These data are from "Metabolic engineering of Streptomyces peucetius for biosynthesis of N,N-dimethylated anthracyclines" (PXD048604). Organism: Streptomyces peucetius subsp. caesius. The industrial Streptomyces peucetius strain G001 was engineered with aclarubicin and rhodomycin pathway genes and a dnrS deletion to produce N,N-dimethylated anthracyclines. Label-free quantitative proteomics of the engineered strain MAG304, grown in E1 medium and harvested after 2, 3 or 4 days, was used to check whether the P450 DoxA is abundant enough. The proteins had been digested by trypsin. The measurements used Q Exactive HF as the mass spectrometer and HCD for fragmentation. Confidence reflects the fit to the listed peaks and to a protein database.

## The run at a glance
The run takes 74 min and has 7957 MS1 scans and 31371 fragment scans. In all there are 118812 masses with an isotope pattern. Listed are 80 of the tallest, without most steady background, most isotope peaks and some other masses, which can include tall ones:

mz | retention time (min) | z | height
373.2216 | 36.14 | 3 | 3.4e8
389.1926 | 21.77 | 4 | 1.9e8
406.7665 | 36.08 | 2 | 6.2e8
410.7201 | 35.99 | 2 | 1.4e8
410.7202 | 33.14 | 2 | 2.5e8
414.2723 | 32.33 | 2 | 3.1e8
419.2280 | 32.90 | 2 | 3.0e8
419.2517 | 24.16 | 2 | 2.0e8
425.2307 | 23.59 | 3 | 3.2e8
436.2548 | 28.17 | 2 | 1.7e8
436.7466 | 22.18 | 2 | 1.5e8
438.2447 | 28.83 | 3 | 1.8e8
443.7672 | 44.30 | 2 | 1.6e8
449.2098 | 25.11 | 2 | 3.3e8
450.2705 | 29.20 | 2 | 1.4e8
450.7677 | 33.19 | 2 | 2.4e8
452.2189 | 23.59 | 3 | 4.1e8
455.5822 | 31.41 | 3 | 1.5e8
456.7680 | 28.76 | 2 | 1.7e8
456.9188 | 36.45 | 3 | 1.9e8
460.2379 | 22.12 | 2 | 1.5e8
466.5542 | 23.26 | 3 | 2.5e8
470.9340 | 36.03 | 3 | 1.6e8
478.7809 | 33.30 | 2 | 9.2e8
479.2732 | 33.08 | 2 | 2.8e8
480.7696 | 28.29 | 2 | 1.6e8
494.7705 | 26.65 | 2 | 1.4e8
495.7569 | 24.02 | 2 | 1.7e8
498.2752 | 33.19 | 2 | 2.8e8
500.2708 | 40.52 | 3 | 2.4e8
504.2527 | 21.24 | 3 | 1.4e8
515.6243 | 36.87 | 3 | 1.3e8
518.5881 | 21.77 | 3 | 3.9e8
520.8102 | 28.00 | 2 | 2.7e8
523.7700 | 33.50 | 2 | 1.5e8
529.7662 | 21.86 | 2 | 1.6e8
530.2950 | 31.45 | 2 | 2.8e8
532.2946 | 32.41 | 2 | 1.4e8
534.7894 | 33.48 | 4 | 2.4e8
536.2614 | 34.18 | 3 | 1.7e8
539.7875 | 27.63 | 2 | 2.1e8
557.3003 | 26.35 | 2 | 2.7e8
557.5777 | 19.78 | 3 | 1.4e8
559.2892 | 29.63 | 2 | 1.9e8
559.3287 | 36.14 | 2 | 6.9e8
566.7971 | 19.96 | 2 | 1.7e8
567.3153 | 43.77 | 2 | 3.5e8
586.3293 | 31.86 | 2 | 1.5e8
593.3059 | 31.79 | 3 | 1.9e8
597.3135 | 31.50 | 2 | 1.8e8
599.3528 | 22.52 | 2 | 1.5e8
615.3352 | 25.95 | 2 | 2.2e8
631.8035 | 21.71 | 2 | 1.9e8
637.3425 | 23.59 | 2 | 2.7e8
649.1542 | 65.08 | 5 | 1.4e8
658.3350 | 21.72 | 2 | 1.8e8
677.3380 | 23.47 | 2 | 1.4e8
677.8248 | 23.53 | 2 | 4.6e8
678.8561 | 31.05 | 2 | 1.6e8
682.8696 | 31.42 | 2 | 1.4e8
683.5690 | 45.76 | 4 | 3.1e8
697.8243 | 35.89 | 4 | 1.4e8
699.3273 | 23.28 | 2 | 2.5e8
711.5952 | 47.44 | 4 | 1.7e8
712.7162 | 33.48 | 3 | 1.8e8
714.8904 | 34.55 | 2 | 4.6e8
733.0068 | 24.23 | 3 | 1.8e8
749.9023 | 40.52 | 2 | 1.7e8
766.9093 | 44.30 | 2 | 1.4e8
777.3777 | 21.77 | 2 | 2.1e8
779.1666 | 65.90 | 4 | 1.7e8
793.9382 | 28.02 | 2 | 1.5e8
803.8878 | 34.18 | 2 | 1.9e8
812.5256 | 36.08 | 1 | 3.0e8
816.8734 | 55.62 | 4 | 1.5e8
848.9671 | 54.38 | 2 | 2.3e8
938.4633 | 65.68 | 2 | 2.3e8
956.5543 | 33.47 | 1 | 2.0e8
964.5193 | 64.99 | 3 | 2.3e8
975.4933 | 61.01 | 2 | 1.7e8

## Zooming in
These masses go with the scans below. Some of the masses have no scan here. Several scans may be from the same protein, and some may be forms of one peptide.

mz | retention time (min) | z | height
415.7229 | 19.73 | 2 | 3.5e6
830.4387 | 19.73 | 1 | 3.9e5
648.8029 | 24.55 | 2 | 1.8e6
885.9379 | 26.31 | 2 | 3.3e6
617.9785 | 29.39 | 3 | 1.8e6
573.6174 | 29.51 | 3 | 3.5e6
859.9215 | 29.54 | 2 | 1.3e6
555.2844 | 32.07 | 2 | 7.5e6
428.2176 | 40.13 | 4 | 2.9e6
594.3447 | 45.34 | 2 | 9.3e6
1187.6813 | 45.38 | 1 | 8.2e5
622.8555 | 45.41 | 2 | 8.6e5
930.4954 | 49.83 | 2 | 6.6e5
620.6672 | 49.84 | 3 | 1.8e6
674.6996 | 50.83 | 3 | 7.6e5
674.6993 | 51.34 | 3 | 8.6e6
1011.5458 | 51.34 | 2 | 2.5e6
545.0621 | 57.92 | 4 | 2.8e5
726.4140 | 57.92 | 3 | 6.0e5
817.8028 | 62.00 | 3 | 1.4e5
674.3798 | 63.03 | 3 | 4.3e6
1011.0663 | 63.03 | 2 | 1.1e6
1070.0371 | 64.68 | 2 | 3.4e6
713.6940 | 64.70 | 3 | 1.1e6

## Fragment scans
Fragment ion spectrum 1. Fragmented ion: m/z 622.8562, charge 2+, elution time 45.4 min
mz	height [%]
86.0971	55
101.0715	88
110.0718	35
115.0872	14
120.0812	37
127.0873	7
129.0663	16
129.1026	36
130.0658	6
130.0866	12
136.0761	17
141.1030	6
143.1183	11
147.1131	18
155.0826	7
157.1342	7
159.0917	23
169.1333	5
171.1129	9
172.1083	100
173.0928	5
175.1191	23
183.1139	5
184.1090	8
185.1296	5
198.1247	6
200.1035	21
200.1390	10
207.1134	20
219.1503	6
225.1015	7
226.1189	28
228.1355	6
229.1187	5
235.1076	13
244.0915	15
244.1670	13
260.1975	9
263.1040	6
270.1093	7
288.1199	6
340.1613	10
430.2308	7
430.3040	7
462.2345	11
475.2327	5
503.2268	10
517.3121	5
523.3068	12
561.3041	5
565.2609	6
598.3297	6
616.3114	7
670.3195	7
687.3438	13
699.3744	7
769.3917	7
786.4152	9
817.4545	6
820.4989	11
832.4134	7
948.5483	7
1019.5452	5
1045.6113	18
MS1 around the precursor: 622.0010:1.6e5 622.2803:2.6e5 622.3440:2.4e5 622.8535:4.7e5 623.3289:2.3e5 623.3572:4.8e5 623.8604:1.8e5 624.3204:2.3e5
Peptide candidates:
1. [Carbamidomethyl]-AAPQNYLAVIK, probability 85%
2. other, probability 15%
From: Cell division protein FtsZ (ftsZ, A0ABY6I3R2)
Peak labels: 86.0971 -> immonium L/I, 101.0715 -> a1, 129.0663 -> b1, 129.1026 -> y1-H2O, 130.0866 -> y1-NH3, 136.0761 -> immonium Y, 143.1183 -> internal-AV-CO, 147.1131 -> y1, 157.1342 -> internal-LA-CO, 171.1129 -> internal-AV, 172.1083 -> a2, 185.1296 -> internal-LA, 198.1247 -> internal-PQ-CO, 200.1035 -> b2, 226.1189 -> internal-PQ, 260.1975 -> y2, 340.1613 -> internal-PQN, 430.3040 -> y4, 462.2345 -> internal-NYLA, 503.2268 -> internal-PQNY, 523.3068 -> y9(2+), 616.3114 -> internal-PQNYL, 687.3438 -> internal-PQNYLA, 820.4989 -> y7, 948.5483 -> y8, 1045.6113 -> y9

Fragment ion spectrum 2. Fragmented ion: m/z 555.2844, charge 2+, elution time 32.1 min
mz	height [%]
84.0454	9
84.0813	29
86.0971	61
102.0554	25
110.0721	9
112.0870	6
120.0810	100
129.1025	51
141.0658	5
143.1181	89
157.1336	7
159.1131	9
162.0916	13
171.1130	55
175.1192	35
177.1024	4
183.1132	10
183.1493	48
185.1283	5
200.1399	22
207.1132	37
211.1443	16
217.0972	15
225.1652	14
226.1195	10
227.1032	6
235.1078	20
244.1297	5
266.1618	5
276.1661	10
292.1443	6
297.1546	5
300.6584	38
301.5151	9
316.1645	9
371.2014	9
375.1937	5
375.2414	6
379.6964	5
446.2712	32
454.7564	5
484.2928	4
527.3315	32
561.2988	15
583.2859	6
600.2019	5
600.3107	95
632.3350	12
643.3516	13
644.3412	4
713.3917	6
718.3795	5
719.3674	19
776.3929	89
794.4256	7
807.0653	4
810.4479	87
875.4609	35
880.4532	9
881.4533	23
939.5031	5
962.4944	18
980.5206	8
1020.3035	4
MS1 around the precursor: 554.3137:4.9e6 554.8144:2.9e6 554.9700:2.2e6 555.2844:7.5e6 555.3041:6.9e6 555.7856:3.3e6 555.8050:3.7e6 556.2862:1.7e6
Peptide candidates:
1. FSVGSADAVTR, probability 99%
From: Cysteine synthase (OGH68_13190, A0ABY6I5S5)
Peak labels: 112.0870 -> immonium R-NH3, 120.0810 -> immonium F, 175.1192 -> y1, 207.1132 -> a2, 217.0972 -> b2-H2O, 226.1195 -> internal-SVG-H2O, 235.1078 -> b2, 244.1297 -> internal-SVG, 276.1661 -> y2, 316.1645 -> b3-H2O, 375.2414 -> y3, 379.6964 -> y8-H2O(2+), 446.2712 -> y4, 561.2988 -> y5, 632.3350 -> y6, 719.3674 -> y7, 776.3929 -> y8, 875.4609 -> y9, 962.4944 -> y10

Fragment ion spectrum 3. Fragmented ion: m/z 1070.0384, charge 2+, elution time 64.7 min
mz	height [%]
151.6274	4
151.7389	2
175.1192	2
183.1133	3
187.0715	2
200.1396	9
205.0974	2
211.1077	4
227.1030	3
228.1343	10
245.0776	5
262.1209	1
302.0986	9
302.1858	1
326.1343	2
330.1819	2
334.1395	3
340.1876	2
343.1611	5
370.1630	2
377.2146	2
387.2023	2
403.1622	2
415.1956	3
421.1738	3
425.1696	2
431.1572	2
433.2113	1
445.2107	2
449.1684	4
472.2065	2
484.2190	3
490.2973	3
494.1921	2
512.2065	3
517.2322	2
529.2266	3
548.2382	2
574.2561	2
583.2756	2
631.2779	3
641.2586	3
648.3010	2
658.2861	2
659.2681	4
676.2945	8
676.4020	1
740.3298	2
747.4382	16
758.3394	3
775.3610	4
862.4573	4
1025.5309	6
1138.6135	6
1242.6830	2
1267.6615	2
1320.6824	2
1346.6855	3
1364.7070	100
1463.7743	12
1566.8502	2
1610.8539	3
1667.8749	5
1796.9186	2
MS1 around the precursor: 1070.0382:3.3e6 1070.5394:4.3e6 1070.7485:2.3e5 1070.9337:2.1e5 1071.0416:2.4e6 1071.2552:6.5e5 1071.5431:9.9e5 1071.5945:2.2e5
Peptide candidates:
1. NLDEGFVPELYDASVLTTR, probability 99%
From: Cysteine synthase (OGH68_13190, A0ABY6I5S5)
Peak labels: 175.1192 -> y1, 187.0715 -> internal-EG, 200.1396 -> a2, 205.0974 -> internal-GF, 211.1077 -> b2-NH3, 227.1030 -> internal-PE, 228.1343 -> b2, 245.0776 -> internal-DE, 302.0986 -> internal-DEG, 326.1343 -> b3-NH3, 334.1395 -> internal-EGF, 340.1876 -> internal-PEL, 343.1611 -> b3, 377.2146 -> y3, 433.2113 -> internal-EGFV, 449.1684 -> internal-DEGF, 472.2065 -> b4, 490.2973 -> y4, 512.2065 -> b5-NH3, 529.2266 -> b5, 648.3010 -> a6, 658.2861 -> b6-H2O, 659.2681 -> b6-NH3, 676.2945 -> b6, 676.4020 -> y6, 747.4382 -> y7, 758.3394 -> b7-NH3, 775.3610 -> b7, 862.4573 -> y8, 1025.5309 -> y9, 1138.6135 -> y10, 1267.6615 -> y11, 1346.6855 -> y12-H2O, 1364.7070 -> y12, 1463.7743 -> y13, 1610.8539 -> y14, 1667.8749 -> y15, 1796.9186 -> y16

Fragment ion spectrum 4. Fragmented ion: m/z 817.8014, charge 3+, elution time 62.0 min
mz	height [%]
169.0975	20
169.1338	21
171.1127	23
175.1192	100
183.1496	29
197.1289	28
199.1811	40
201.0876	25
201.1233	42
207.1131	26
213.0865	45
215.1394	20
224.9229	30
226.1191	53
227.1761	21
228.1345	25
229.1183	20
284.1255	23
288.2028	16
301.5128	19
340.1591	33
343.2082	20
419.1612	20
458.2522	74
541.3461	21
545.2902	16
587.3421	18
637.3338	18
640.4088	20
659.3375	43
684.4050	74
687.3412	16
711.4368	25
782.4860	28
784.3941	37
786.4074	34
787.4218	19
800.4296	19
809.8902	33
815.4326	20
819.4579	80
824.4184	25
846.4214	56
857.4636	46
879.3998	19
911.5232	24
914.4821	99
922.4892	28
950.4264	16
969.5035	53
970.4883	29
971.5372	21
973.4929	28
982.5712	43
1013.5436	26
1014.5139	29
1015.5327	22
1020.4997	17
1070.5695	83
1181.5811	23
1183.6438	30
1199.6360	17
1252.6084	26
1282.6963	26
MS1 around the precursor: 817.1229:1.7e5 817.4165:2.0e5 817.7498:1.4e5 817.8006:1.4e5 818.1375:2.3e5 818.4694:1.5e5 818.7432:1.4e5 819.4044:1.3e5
Peptide candidates:
1. AAPQNYLAVIKVIGVGGGGVNAINR, probability 90%
From: Cell division protein FtsZ (ftsZ, A0ABY6I3R2)
Peak labels: 175.1192 -> y1, 800.4296 -> y8, 857.4636 -> y9, 914.4821 -> y10, 1013.5436 -> y11, 1070.5695 -> y12, 1183.6438 -> y13

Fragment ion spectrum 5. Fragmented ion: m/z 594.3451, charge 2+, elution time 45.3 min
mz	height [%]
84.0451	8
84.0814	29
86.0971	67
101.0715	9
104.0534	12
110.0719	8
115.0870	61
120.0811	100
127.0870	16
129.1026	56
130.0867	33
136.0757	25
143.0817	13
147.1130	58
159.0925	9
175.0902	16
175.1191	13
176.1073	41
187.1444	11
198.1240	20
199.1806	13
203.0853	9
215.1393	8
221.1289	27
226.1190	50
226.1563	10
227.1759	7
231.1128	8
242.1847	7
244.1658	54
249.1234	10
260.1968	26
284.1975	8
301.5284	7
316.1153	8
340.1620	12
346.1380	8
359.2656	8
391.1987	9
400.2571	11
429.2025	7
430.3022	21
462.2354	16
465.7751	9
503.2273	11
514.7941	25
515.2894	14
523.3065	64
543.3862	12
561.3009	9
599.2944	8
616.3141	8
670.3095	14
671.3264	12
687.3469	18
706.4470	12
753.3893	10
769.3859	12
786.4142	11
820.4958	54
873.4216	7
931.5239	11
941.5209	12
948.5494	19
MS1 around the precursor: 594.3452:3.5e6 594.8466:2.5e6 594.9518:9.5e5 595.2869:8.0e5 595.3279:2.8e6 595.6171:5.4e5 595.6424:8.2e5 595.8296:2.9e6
Compared with scan 1, the neutral mass is about 57.02 Da lighter. Recurring here: scan 1's y1, y2, y4, y7, y8 and y9(2+). Shifted by that mass: that scan's b2 to 143.0817.
Peptide candidates:
1. AAPQNYLAVIK, probability 99%
From: Cell division protein FtsZ (ftsZ, A0ABY6I3R2)
Peak labels: 84.0451 -> immonium Q-NH3, 84.0814 -> immonium K-NH3, 86.0971 -> immonium L/I, 101.0715 -> immonium Q, 115.0870 -> a2, 129.1026 -> y1-H2O, 130.0867 -> y1-NH3, 136.0757 -> immonium Y, 143.0817 -> b2, 147.1130 -> y1, 242.1847 -> y2-H2O, 260.1968 -> y2, 284.1975 -> internal-LAV, 340.1620 -> internal-PQN, 359.2656 -> y3, 391.1987 -> internal-NYL, 430.3022 -> y4, 462.2354 -> internal-NYLA, 503.2273 -> internal-PQNY, 514.7941 -> y9-NH3(2+), 523.3065 -> y9(2+), 543.3862 -> y5, 687.3469 -> internal-PQNYLA, 706.4470 -> y6, 820.4958 -> y7, 931.5239 -> y8-NH3, 948.5494 -> y8

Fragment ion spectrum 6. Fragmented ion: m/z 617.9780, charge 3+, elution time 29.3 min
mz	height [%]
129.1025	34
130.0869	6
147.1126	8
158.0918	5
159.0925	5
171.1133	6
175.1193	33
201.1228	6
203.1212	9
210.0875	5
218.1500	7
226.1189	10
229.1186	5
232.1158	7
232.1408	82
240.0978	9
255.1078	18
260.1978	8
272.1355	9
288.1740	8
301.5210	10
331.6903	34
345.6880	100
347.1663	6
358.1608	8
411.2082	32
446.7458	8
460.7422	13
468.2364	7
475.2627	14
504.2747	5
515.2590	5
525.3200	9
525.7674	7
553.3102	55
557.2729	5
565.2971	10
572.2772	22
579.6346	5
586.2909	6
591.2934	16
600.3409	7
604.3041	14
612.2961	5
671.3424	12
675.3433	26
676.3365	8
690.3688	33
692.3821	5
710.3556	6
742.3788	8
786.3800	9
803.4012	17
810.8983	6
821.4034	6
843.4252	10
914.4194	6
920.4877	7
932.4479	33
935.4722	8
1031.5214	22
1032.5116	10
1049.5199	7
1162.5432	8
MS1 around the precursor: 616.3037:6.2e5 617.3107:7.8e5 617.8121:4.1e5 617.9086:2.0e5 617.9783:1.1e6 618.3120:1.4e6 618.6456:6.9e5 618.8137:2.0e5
Peptide candidates:
1. DRPALHMVEQAEKDGR, probability 99%
From: Cysteine synthase (OGH68_13190, A0ABY6I5S5)
Peak labels: 158.0918 -> y1-NH3, 175.1193 -> y1, 201.1228 -> internal-VE-CO, 229.1186 -> internal-VE, 232.1408 -> y2, 255.1078 -> b2-NH3, 272.1355 -> b2, 345.6880 -> b6(2+), 347.1663 -> y3, 411.2082 -> b7(2+), 460.7422 -> b8(2+), 475.2627 -> y4, 553.3102 -> b5, 579.6346 -> y15(3+), 586.2909 -> y5-H2O, 604.3041 -> y5, 612.2961 -> p-NH3(3+), 675.3433 -> y6, 690.3688 -> b6, 786.3800 -> y7-NH3, 803.4012 -> y7, 810.8983 -> b14(2+), 821.4034 -> b7, 932.4479 -> y8, 1031.5214 -> y9, 1049.5199 -> b9, 1162.5432 -> y10

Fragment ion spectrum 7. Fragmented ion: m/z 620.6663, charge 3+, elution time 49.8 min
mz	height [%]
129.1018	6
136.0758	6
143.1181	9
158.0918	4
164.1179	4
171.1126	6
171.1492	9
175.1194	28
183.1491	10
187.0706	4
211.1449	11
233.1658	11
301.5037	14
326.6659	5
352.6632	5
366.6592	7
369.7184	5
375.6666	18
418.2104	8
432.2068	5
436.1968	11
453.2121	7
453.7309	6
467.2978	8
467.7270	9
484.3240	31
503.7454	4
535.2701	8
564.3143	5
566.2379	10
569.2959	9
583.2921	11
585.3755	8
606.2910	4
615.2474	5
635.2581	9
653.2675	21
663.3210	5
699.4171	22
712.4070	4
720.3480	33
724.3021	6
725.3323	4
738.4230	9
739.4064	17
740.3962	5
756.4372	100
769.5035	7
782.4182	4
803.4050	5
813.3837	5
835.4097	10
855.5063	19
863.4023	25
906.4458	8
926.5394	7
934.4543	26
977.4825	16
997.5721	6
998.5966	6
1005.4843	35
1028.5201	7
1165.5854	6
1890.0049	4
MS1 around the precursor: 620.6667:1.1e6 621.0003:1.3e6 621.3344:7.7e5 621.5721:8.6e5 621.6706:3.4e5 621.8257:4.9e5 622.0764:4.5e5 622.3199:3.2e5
Peptide candidates:
1. MRYDSPLAAVGNTPLVR, probability 99%
From: Cysteine synthase (OGH68_13190, A0ABY6I5S5)
Peak labels: 136.0758 -> immonium Y, 143.1181 -> internal-AV-CO, 158.0918 -> y1-NH3, 171.1126 -> internal-AV, 175.1194 -> y1, 183.1491 -> internal-PL-CO, 211.1449 -> internal-PL, 366.6592 -> b6-H2O(2+), 369.7184 -> y7-H2O(2+), 375.6666 -> b6(2+), 432.2068 -> b7(2+), 467.2978 -> y4-NH3, 467.7270 -> b8(2+), 484.3240 -> y4, 566.2379 -> b4, 585.3755 -> y5, 635.2581 -> b5-H2O, 653.2675 -> b5, 699.4171 -> y6, 738.4230 -> y7-H2O, 739.4064 -> y7-NH3, 756.4372 -> y7, 835.4097 -> a7, 855.5063 -> y8, 863.4023 -> b7, 906.4458 -> a8, 926.5394 -> y9, 934.4543 -> b8, 977.4825 -> a9, 997.5721 -> y10, 1005.4843 -> b9
Probable second peptide in the scan: FLDAGDRGPVHLLGNSLGGAVC[Carbamidomethyl]TR, charge 4, m/z 621.32; its peaks: 436.1968 -> y3, 535.2701 -> y4, 663.3210 -> y6, 720.3480 -> y7, 1028.5201 -> b10

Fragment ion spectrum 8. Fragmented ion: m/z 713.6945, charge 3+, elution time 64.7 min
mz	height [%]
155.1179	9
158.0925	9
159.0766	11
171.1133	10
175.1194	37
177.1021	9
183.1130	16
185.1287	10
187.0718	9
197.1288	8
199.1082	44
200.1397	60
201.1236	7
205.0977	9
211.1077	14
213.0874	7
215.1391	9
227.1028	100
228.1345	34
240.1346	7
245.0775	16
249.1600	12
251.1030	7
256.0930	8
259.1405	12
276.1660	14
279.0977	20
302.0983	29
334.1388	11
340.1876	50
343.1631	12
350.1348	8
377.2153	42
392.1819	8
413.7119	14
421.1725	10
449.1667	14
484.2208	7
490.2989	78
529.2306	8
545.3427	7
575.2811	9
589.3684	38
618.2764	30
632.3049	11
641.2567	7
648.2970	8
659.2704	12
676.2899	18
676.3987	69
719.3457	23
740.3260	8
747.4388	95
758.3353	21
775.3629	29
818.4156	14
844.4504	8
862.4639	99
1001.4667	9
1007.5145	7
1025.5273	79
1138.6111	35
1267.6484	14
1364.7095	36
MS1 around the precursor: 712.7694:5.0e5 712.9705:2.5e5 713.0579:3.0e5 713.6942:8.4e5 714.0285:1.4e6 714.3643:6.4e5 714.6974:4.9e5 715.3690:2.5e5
The same neutral mass as scan 3, at another charge and at about the same time. Shared peaks include scan 3's y4, y6, y7, y8, y9, y10, y11 and y12.
Peptide candidates:
1. NLDEGFVPELYDASVLTTR, probability 99%
From: Cysteine synthase (OGH68_13190, A0ABY6I5S5)
Peak labels: 158.0925 -> y1-NH3, 159.0766 -> internal-AS, 175.1194 -> y1, 177.1021 -> internal-GF-CO, 187.0718 -> internal-EG, 197.1288 -> internal-VP, 199.1082 -> internal-PE-CO, 200.1397 -> a2, 205.0977 -> internal-GF, 211.1077 -> b2-NH3, 215.1391 -> internal-LT, 227.1028 -> internal-PE, 228.1345 -> b2, 245.0775 -> internal-DE, 251.1030 -> internal-YD-CO, 259.1405 -> y2-NH3, 276.1660 -> y2, 279.0977 -> internal-YD, 302.0983 -> internal-DEG, 334.1388 -> internal-EGF, 340.1876 -> internal-PEL, 343.1631 -> b3, 350.1348 -> internal-YDA, 377.2153 -> y3, 392.1819 -> internal-LYD, 449.1667 -> internal-DEGF, 490.2989 -> y4, 529.2306 -> b5, 589.3684 -> y5, 618.2764 -> internal-PELYD, 648.2970 -> a6, 659.2704 -> b6-NH3, 676.2899 -> b6, 676.3987 -> y6, 747.4388 -> y7, 758.3353 -> b7-NH3, 775.3629 -> b7, 844.4504 -> y8-H2O, 862.4639 -> y8, 1001.4667 -> b9, 1007.5145 -> y9-H2O, 1025.5273 -> y9, 1138.6111 -> y10, 1267.6484 -> y11, 1364.7095 -> y12

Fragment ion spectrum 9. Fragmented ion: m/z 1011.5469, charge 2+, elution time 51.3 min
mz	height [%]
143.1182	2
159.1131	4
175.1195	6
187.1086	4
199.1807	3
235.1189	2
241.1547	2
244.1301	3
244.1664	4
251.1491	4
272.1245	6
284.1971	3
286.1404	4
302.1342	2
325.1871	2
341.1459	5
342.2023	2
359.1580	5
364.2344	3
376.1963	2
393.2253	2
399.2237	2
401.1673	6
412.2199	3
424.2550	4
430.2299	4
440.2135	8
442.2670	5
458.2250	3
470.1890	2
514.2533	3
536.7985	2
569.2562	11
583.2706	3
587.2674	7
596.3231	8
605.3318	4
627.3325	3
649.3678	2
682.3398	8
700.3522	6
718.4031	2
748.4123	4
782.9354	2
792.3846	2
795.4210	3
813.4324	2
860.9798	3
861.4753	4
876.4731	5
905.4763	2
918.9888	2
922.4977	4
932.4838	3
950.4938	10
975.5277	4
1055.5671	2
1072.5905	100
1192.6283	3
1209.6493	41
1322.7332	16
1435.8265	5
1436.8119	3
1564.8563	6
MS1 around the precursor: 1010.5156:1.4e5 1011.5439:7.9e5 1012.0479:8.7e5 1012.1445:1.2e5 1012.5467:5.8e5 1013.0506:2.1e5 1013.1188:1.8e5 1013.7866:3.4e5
Peptide candidates:
1. SVDGVEILHPVQANAVFAR, probability 99%
Peak labels: 159.1131 -> a2, 175.1195 -> y1, 187.1086 -> b2, 235.1189 -> internal-HP, 251.1491 -> internal-LH, 272.1245 -> internal-VDG, 286.1404 -> internal-GVE, 302.1342 -> b3, 325.1871 -> internal-PVQ, 341.1459 -> b4-H2O, 342.2023 -> internal-VEI, 359.1580 -> b4, 364.2344 -> internal-ILH, 376.1963 -> y3-NH3, 393.2253 -> y3, 399.2237 -> internal-GVEI, 401.1673 -> internal-DGVE, 430.2299 -> a5, 440.2135 -> b5-H2O, 458.2250 -> b5, 536.7985 -> y10(2+), 569.2562 -> b6-H2O, 587.2674 -> b6, 605.3318 -> y11(2+), 682.3398 -> b7-H2O, 700.3522 -> b7, 748.4123 -> y7, 782.9354 -> y14(2+), 795.4210 -> b8-H2O, 813.4324 -> b8, 860.9798 -> y16(2+), 861.4753 -> y16(2+) M+1, 876.4731 -> y8, 922.4977 -> a9, 932.4838 -> b9-H2O, 950.4938 -> b9, 975.5277 -> y9, 1055.5671 -> y10-NH3, 1072.5905 -> y10, 1192.6283 -> y11-NH3, 1209.6493 -> y11, 1322.7332 -> y12, 1435.8265 -> y13, 1564.8563 -> y14

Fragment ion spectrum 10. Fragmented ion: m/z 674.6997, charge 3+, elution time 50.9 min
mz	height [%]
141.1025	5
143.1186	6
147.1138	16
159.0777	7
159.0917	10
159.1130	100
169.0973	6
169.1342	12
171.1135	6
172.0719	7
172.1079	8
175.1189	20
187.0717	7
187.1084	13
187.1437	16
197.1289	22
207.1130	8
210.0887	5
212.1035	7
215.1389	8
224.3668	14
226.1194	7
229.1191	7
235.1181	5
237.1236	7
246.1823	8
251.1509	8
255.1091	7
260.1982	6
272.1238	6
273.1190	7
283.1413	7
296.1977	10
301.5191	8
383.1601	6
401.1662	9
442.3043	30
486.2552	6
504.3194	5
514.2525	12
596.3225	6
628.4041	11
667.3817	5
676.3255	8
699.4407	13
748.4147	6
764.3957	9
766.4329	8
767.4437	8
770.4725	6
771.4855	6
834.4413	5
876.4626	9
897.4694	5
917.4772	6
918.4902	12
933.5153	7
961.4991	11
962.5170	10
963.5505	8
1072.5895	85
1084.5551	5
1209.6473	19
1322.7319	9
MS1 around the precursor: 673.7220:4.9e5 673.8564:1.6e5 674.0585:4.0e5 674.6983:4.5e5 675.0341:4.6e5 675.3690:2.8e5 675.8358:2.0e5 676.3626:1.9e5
Same neutral mass as scan 9, in a different charge state and at about the same time. Recurring here: scan 9's b2, y1, y7, y8, y10, y11 and y12.
Peptide candidates:
1. SVDGVEILHPVQANAVFAR, probability 90%
Peak labels: 159.1130 -> a2, 169.0973 -> b2-H2O, 175.1189 -> y1, 187.1084 -> b2, 272.1238 -> internal-VDG, 401.1662 -> internal-DGVE, 748.4147 -> y7, 876.4626 -> y8, 918.4902 -> y17(2+), 1072.5895 -> y10, 1209.6473 -> y11, 1322.7319 -> y12

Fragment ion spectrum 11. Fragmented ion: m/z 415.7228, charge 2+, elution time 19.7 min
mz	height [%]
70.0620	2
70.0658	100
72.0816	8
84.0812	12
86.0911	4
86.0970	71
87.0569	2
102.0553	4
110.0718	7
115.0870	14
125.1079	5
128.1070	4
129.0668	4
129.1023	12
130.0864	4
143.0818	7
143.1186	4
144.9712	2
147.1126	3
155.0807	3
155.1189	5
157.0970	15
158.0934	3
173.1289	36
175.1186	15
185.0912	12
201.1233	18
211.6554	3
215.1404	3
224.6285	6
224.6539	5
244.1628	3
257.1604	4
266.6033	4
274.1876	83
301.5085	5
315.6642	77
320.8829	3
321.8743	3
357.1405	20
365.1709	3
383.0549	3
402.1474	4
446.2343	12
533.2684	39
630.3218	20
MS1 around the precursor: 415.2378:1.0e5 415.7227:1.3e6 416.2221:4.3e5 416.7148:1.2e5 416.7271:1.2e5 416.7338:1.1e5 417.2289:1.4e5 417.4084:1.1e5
Peptide candidates:
1. LSPSGDVR, probability 99%
From: Cysteine synthase (OGH68_13190, A0ABY6I5S5)
Peak labels: 70.0658 -> immonium P, 72.0816 -> immonium V, 86.0970 -> immonium L/I, 157.0970 -> internal-SP-CO, 158.0934 -> y1-NH3, 173.1289 -> a2, 175.1186 -> y1, 185.0912 -> internal-SP, 201.1233 -> b2, 257.1604 -> y2-NH3, 274.1876 -> y2, 315.6642 -> y6(2+), 357.1405 -> internal-PSGD, 446.2343 -> y4, 533.2684 -> y5, 630.3218 -> y6

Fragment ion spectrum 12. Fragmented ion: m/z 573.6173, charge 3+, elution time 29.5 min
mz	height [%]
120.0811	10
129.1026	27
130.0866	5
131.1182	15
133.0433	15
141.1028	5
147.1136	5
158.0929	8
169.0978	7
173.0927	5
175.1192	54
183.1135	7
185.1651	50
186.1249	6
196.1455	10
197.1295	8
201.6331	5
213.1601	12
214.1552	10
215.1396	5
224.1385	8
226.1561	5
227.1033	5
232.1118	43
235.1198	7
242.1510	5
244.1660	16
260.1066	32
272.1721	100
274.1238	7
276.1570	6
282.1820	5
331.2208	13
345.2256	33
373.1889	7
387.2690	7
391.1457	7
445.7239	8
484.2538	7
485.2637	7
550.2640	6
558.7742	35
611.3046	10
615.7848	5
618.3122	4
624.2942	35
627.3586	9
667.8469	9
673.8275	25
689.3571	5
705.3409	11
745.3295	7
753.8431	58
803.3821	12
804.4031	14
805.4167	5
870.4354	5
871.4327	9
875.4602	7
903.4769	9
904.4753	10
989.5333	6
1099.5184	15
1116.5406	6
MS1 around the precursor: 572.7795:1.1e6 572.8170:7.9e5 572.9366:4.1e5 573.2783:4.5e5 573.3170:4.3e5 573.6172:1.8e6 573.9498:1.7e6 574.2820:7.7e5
Peptide candidates:
1. IVC[Carbamidomethyl]VMPENTSQERR, probability 99%
From: Cysteine synthase (OGH68_13190, A0ABY6I5S5)
Peak labels: 133.0433 -> immonium C(cam), 158.0929 -> y1-NH3, 175.1192 -> y1, 185.1651 -> a2, 213.1601 -> b2, 331.2208 -> y2, 373.1889 -> b3, 391.1457 -> internal-C[Carbamidomethyl]VM, 445.7239 -> y7(2+), 550.2640 -> y9-NH3(2+), 558.7742 -> y9(2+), 615.7848 -> y10-NH3(2+), 624.2942 -> y10(2+), 673.8275 -> y11(2+), 745.3295 -> y12-NH3(2+), 753.8431 -> y12(2+), 803.3821 -> y13(2+), 1099.5184 -> y9-NH3, 1116.5406 -> y9

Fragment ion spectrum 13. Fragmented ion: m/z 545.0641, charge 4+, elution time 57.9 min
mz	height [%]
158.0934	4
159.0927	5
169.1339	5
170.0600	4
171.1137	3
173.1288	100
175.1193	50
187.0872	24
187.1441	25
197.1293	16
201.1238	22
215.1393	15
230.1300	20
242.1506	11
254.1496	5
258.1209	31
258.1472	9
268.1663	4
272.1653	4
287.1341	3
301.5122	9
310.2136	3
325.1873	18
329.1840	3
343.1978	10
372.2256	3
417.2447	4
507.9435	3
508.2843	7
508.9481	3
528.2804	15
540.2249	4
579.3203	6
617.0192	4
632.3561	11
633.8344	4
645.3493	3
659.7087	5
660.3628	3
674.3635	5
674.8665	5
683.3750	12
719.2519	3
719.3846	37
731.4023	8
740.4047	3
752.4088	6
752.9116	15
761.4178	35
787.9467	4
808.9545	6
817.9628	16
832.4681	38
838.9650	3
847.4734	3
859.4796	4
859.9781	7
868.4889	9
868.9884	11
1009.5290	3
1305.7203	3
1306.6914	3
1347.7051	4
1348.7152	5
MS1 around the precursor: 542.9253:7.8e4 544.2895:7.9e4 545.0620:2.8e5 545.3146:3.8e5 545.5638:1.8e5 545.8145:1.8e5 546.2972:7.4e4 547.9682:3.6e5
Peptide candidates:
1. SLGALTIGVVTRPFTFEGRR, probability 99%
From: Cell division protein FtsZ (ftsZ, A0ABY6I3R2)
Peak labels: 158.0934 -> y1-NH3, 171.1137 -> internal-LG, 173.1288 -> a2, 175.1193 -> y1, 187.1441 -> internal-LT-CO, 197.1293 -> internal-LT-H2O, 201.1238 -> b2, 215.1393 -> internal-LT, 242.1506 -> internal-LGA, 258.1472 -> b3, 329.1840 -> b4, 343.1978 -> internal-GALT, 507.9435 -> y13(3+), 579.3203 -> y15(3+), 617.0192 -> y16(3+), 633.8344 -> y10(2+), 659.7087 -> y18(3+), 674.3635 -> y11-H2O(2+), 674.8665 -> y11-NH3(2+), 683.3750 -> y11(2+), 752.4088 -> y13-H2O(2+), 752.9116 -> y13-NH3(2+), 761.4178 -> y13(2+), 808.9545 -> y14-H2O(2+), 817.9628 -> y14(2+), 859.4796 -> y15-H2O(2+), 859.9781 -> y15-NH3(2+), 868.4889 -> y15(2+), 868.9884 -> y15(2+) M+1, 1009.5290 -> y8, 1347.7051 -> y11-H2O, 1348.7152 -> y11-NH3

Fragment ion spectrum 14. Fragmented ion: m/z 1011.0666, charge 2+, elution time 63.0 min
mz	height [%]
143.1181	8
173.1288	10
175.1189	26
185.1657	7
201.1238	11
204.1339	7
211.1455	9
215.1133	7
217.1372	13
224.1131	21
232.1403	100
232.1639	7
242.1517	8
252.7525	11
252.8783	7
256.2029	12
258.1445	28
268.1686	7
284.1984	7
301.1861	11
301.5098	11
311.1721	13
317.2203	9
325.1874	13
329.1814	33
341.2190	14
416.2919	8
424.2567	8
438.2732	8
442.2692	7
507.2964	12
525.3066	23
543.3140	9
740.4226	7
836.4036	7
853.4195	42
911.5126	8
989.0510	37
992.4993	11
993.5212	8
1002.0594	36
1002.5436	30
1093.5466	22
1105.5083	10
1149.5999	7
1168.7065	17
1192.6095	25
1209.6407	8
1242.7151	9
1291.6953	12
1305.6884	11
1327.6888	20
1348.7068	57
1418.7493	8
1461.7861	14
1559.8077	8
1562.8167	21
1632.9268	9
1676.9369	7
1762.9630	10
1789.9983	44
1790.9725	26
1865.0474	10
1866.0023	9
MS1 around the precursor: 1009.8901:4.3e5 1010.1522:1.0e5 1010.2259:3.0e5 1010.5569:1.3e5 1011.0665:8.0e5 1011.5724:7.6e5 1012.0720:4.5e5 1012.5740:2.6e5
Against scan 13, this peptide measures about 156.11 Da lighter. The peaks in common include that scan's b2, b3, b4 and y1. Shifted by that mass: that scan's y8 to 853.4195 (y7 here).
Peptide candidates:
1. SLGALTIGVVTRPFTFEGR, probability 99%
From: Cell division protein FtsZ (ftsZ, A0ABY6I3R2)
Peak labels: 173.1288 -> a2, 175.1189 -> y1, 201.1238 -> b2, 215.1133 -> y2-NH3, 232.1403 -> y2, 242.1517 -> internal-LGA, 258.1445 -> b3, 301.1861 -> a4, 311.1721 -> b4-H2O, 329.1814 -> b4, 424.2567 -> b5-H2O, 442.2692 -> b5, 525.3066 -> b6-H2O, 543.3140 -> b6, 853.4195 -> y7, 992.4993 -> y8-NH3, 1002.0594 -> p-H2O(2+), 1002.5436 -> p-NH3(2+), 1093.5466 -> y9-NH3, 1168.7065 -> b12, 1192.6095 -> y10-NH3, 1209.6407 -> y10, 1348.7068 -> y12-NH3, 1461.7861 -> y13-NH3, 1789.9983 -> b17

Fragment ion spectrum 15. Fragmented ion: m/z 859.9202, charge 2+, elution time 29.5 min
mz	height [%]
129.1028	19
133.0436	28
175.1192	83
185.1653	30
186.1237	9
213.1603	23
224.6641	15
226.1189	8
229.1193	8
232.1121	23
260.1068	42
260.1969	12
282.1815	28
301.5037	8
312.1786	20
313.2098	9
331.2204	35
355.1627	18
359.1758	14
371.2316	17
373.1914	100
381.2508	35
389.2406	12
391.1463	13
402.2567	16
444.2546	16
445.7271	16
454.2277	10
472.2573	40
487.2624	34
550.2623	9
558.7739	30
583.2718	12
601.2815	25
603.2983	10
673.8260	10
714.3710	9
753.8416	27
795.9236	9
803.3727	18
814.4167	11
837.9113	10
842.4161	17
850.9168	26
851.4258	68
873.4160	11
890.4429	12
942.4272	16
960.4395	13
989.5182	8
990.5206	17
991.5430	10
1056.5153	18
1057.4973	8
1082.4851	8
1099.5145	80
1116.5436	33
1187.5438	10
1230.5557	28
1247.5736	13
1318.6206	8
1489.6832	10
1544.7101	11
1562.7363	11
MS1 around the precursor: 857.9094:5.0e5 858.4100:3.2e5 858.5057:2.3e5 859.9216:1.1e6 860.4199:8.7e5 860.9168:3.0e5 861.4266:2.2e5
Same neutral mass as scan 12, at another charge and at about the same time. The peaks in common include that scan's y1, y2, y7(2+), y9, y9(2+), y11(2+), y12(2+) and y13(2+).
Peptide candidates:
1. IVC[Carbamidomethyl]VMPENTSQERR, probability 99%
From: Cysteine synthase (OGH68_13190, A0ABY6I5S5)
Peak labels: 133.0436 -> immonium C(cam), 175.1192 -> y1, 185.1653 -> a2, 213.1603 -> b2, 232.1121 -> internal-VC[Carbamidomethyl]-CO, 260.1068 -> internal-VC[Carbamidomethyl], 313.2098 -> y2-H2O, 331.2204 -> y2, 359.1758 -> internal-VC[Carbamidomethyl]V, 373.1914 -> b3, 391.1463 -> internal-C[Carbamidomethyl]VM, 445.7271 -> y7(2+), 472.2573 -> b4, 550.2623 -> y9-NH3(2+), 558.7739 -> y9(2+), 603.2983 -> b5, 673.8260 -> y11(2+), 753.8416 -> y12(2+), 803.3727 -> y13(2+), 850.9168 -> p-H2O(2+), 873.4160 -> y7-NH3, 890.4429 -> y7, 1099.5145 -> y9-NH3, 1116.5436 -> y9, 1230.5557 -> y10-NH3, 1247.5736 -> y10, 1544.7101 -> b13

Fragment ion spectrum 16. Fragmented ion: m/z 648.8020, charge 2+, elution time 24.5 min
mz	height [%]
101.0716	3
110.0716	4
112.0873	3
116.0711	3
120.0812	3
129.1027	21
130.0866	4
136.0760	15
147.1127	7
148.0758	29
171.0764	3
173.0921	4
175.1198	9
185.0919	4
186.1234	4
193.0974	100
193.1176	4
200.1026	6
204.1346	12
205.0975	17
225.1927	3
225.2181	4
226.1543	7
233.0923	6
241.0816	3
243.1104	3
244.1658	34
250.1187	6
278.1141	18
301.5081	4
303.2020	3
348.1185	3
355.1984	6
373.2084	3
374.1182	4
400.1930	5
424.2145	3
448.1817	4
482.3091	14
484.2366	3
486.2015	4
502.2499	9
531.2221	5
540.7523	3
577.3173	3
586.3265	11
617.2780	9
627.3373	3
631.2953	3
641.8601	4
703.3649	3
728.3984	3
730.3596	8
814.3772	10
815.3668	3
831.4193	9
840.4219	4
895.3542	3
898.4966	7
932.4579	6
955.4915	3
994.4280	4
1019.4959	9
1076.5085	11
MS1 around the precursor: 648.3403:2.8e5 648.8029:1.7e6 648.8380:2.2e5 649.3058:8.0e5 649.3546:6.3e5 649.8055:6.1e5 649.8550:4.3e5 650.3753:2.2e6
Peptide candidates: unknown

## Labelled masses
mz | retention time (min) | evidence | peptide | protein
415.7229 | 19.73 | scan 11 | LSPSGDVR | Cysteine synthase (A0ABY6I5S5)
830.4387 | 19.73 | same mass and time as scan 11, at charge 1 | LSPSGDVR | Cysteine synthase (A0ABY6I5S5)
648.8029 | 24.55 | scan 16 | unlabelled | -
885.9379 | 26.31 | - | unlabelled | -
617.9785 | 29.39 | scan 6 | DRPALHMVEQAEKDGR | Cysteine synthase (A0ABY6I5S5)
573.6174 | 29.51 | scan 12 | IVC[Carbamidomethyl]VMPENTSQERR | Cysteine synthase (A0ABY6I5S5)
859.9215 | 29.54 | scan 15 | IVC[Carbamidomethyl]VMPENTSQERR | Cysteine synthase (A0ABY6I5S5)
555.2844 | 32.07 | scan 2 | FSVGSADAVTR | Cysteine synthase (A0ABY6I5S5)
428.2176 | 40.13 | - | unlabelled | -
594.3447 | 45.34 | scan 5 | AAPQNYLAVIK | ftsZ
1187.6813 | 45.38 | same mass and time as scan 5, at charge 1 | AAPQNYLAVIK | ftsZ
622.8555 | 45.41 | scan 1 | [Carbamidomethyl]-AAPQNYLAVIK | ftsZ
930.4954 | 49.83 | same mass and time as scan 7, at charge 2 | MRYDSPLAAVGNTPLVR | Cysteine synthase (A0ABY6I5S5)
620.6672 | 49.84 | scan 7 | MRYDSPLAAVGNTPLVR | Cysteine synthase (A0ABY6I5S5)
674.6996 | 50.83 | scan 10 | SVDGVEILHPVQANAVFAR | -
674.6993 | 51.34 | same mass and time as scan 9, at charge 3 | SVDGVEILHPVQANAVFAR | -
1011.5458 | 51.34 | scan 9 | SVDGVEILHPVQANAVFAR | -
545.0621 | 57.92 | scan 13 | SLGALTIGVVTRPFTFEGRR | ftsZ
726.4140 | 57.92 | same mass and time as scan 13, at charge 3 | SLGALTIGVVTRPFTFEGRR | ftsZ
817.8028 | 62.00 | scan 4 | AAPQNYLAVIKVIGVGGGGVNAINR | ftsZ
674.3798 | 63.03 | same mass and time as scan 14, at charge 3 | SLGALTIGVVTRPFTFEGR | ftsZ
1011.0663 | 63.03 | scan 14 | SLGALTIGVVTRPFTFEGR | ftsZ
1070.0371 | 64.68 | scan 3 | NLDEGFVPELYDASVLTTR | Cysteine synthase (A0ABY6I5S5)
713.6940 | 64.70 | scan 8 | NLDEGFVPELYDASVLTTR | Cysteine synthase (A0ABY6I5S5)

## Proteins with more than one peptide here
- Scans 1, 4, 5, 13 and 14: 4 peptides of Cell division protein FtsZ (ftsZ, A0ABY6I3R2). These scans cover residues 2-26 and 120-139 of its 404 residues.
- Scans 2, 3, 6, 7, 8, 11, 12 and 15: 6 peptides of Cysteine synthase (OGH68_13190, A0ABY6I5S5). These scans cover residues 1-17, 21-28, 44-59, 89-102 and 213-242 of its 316 residues.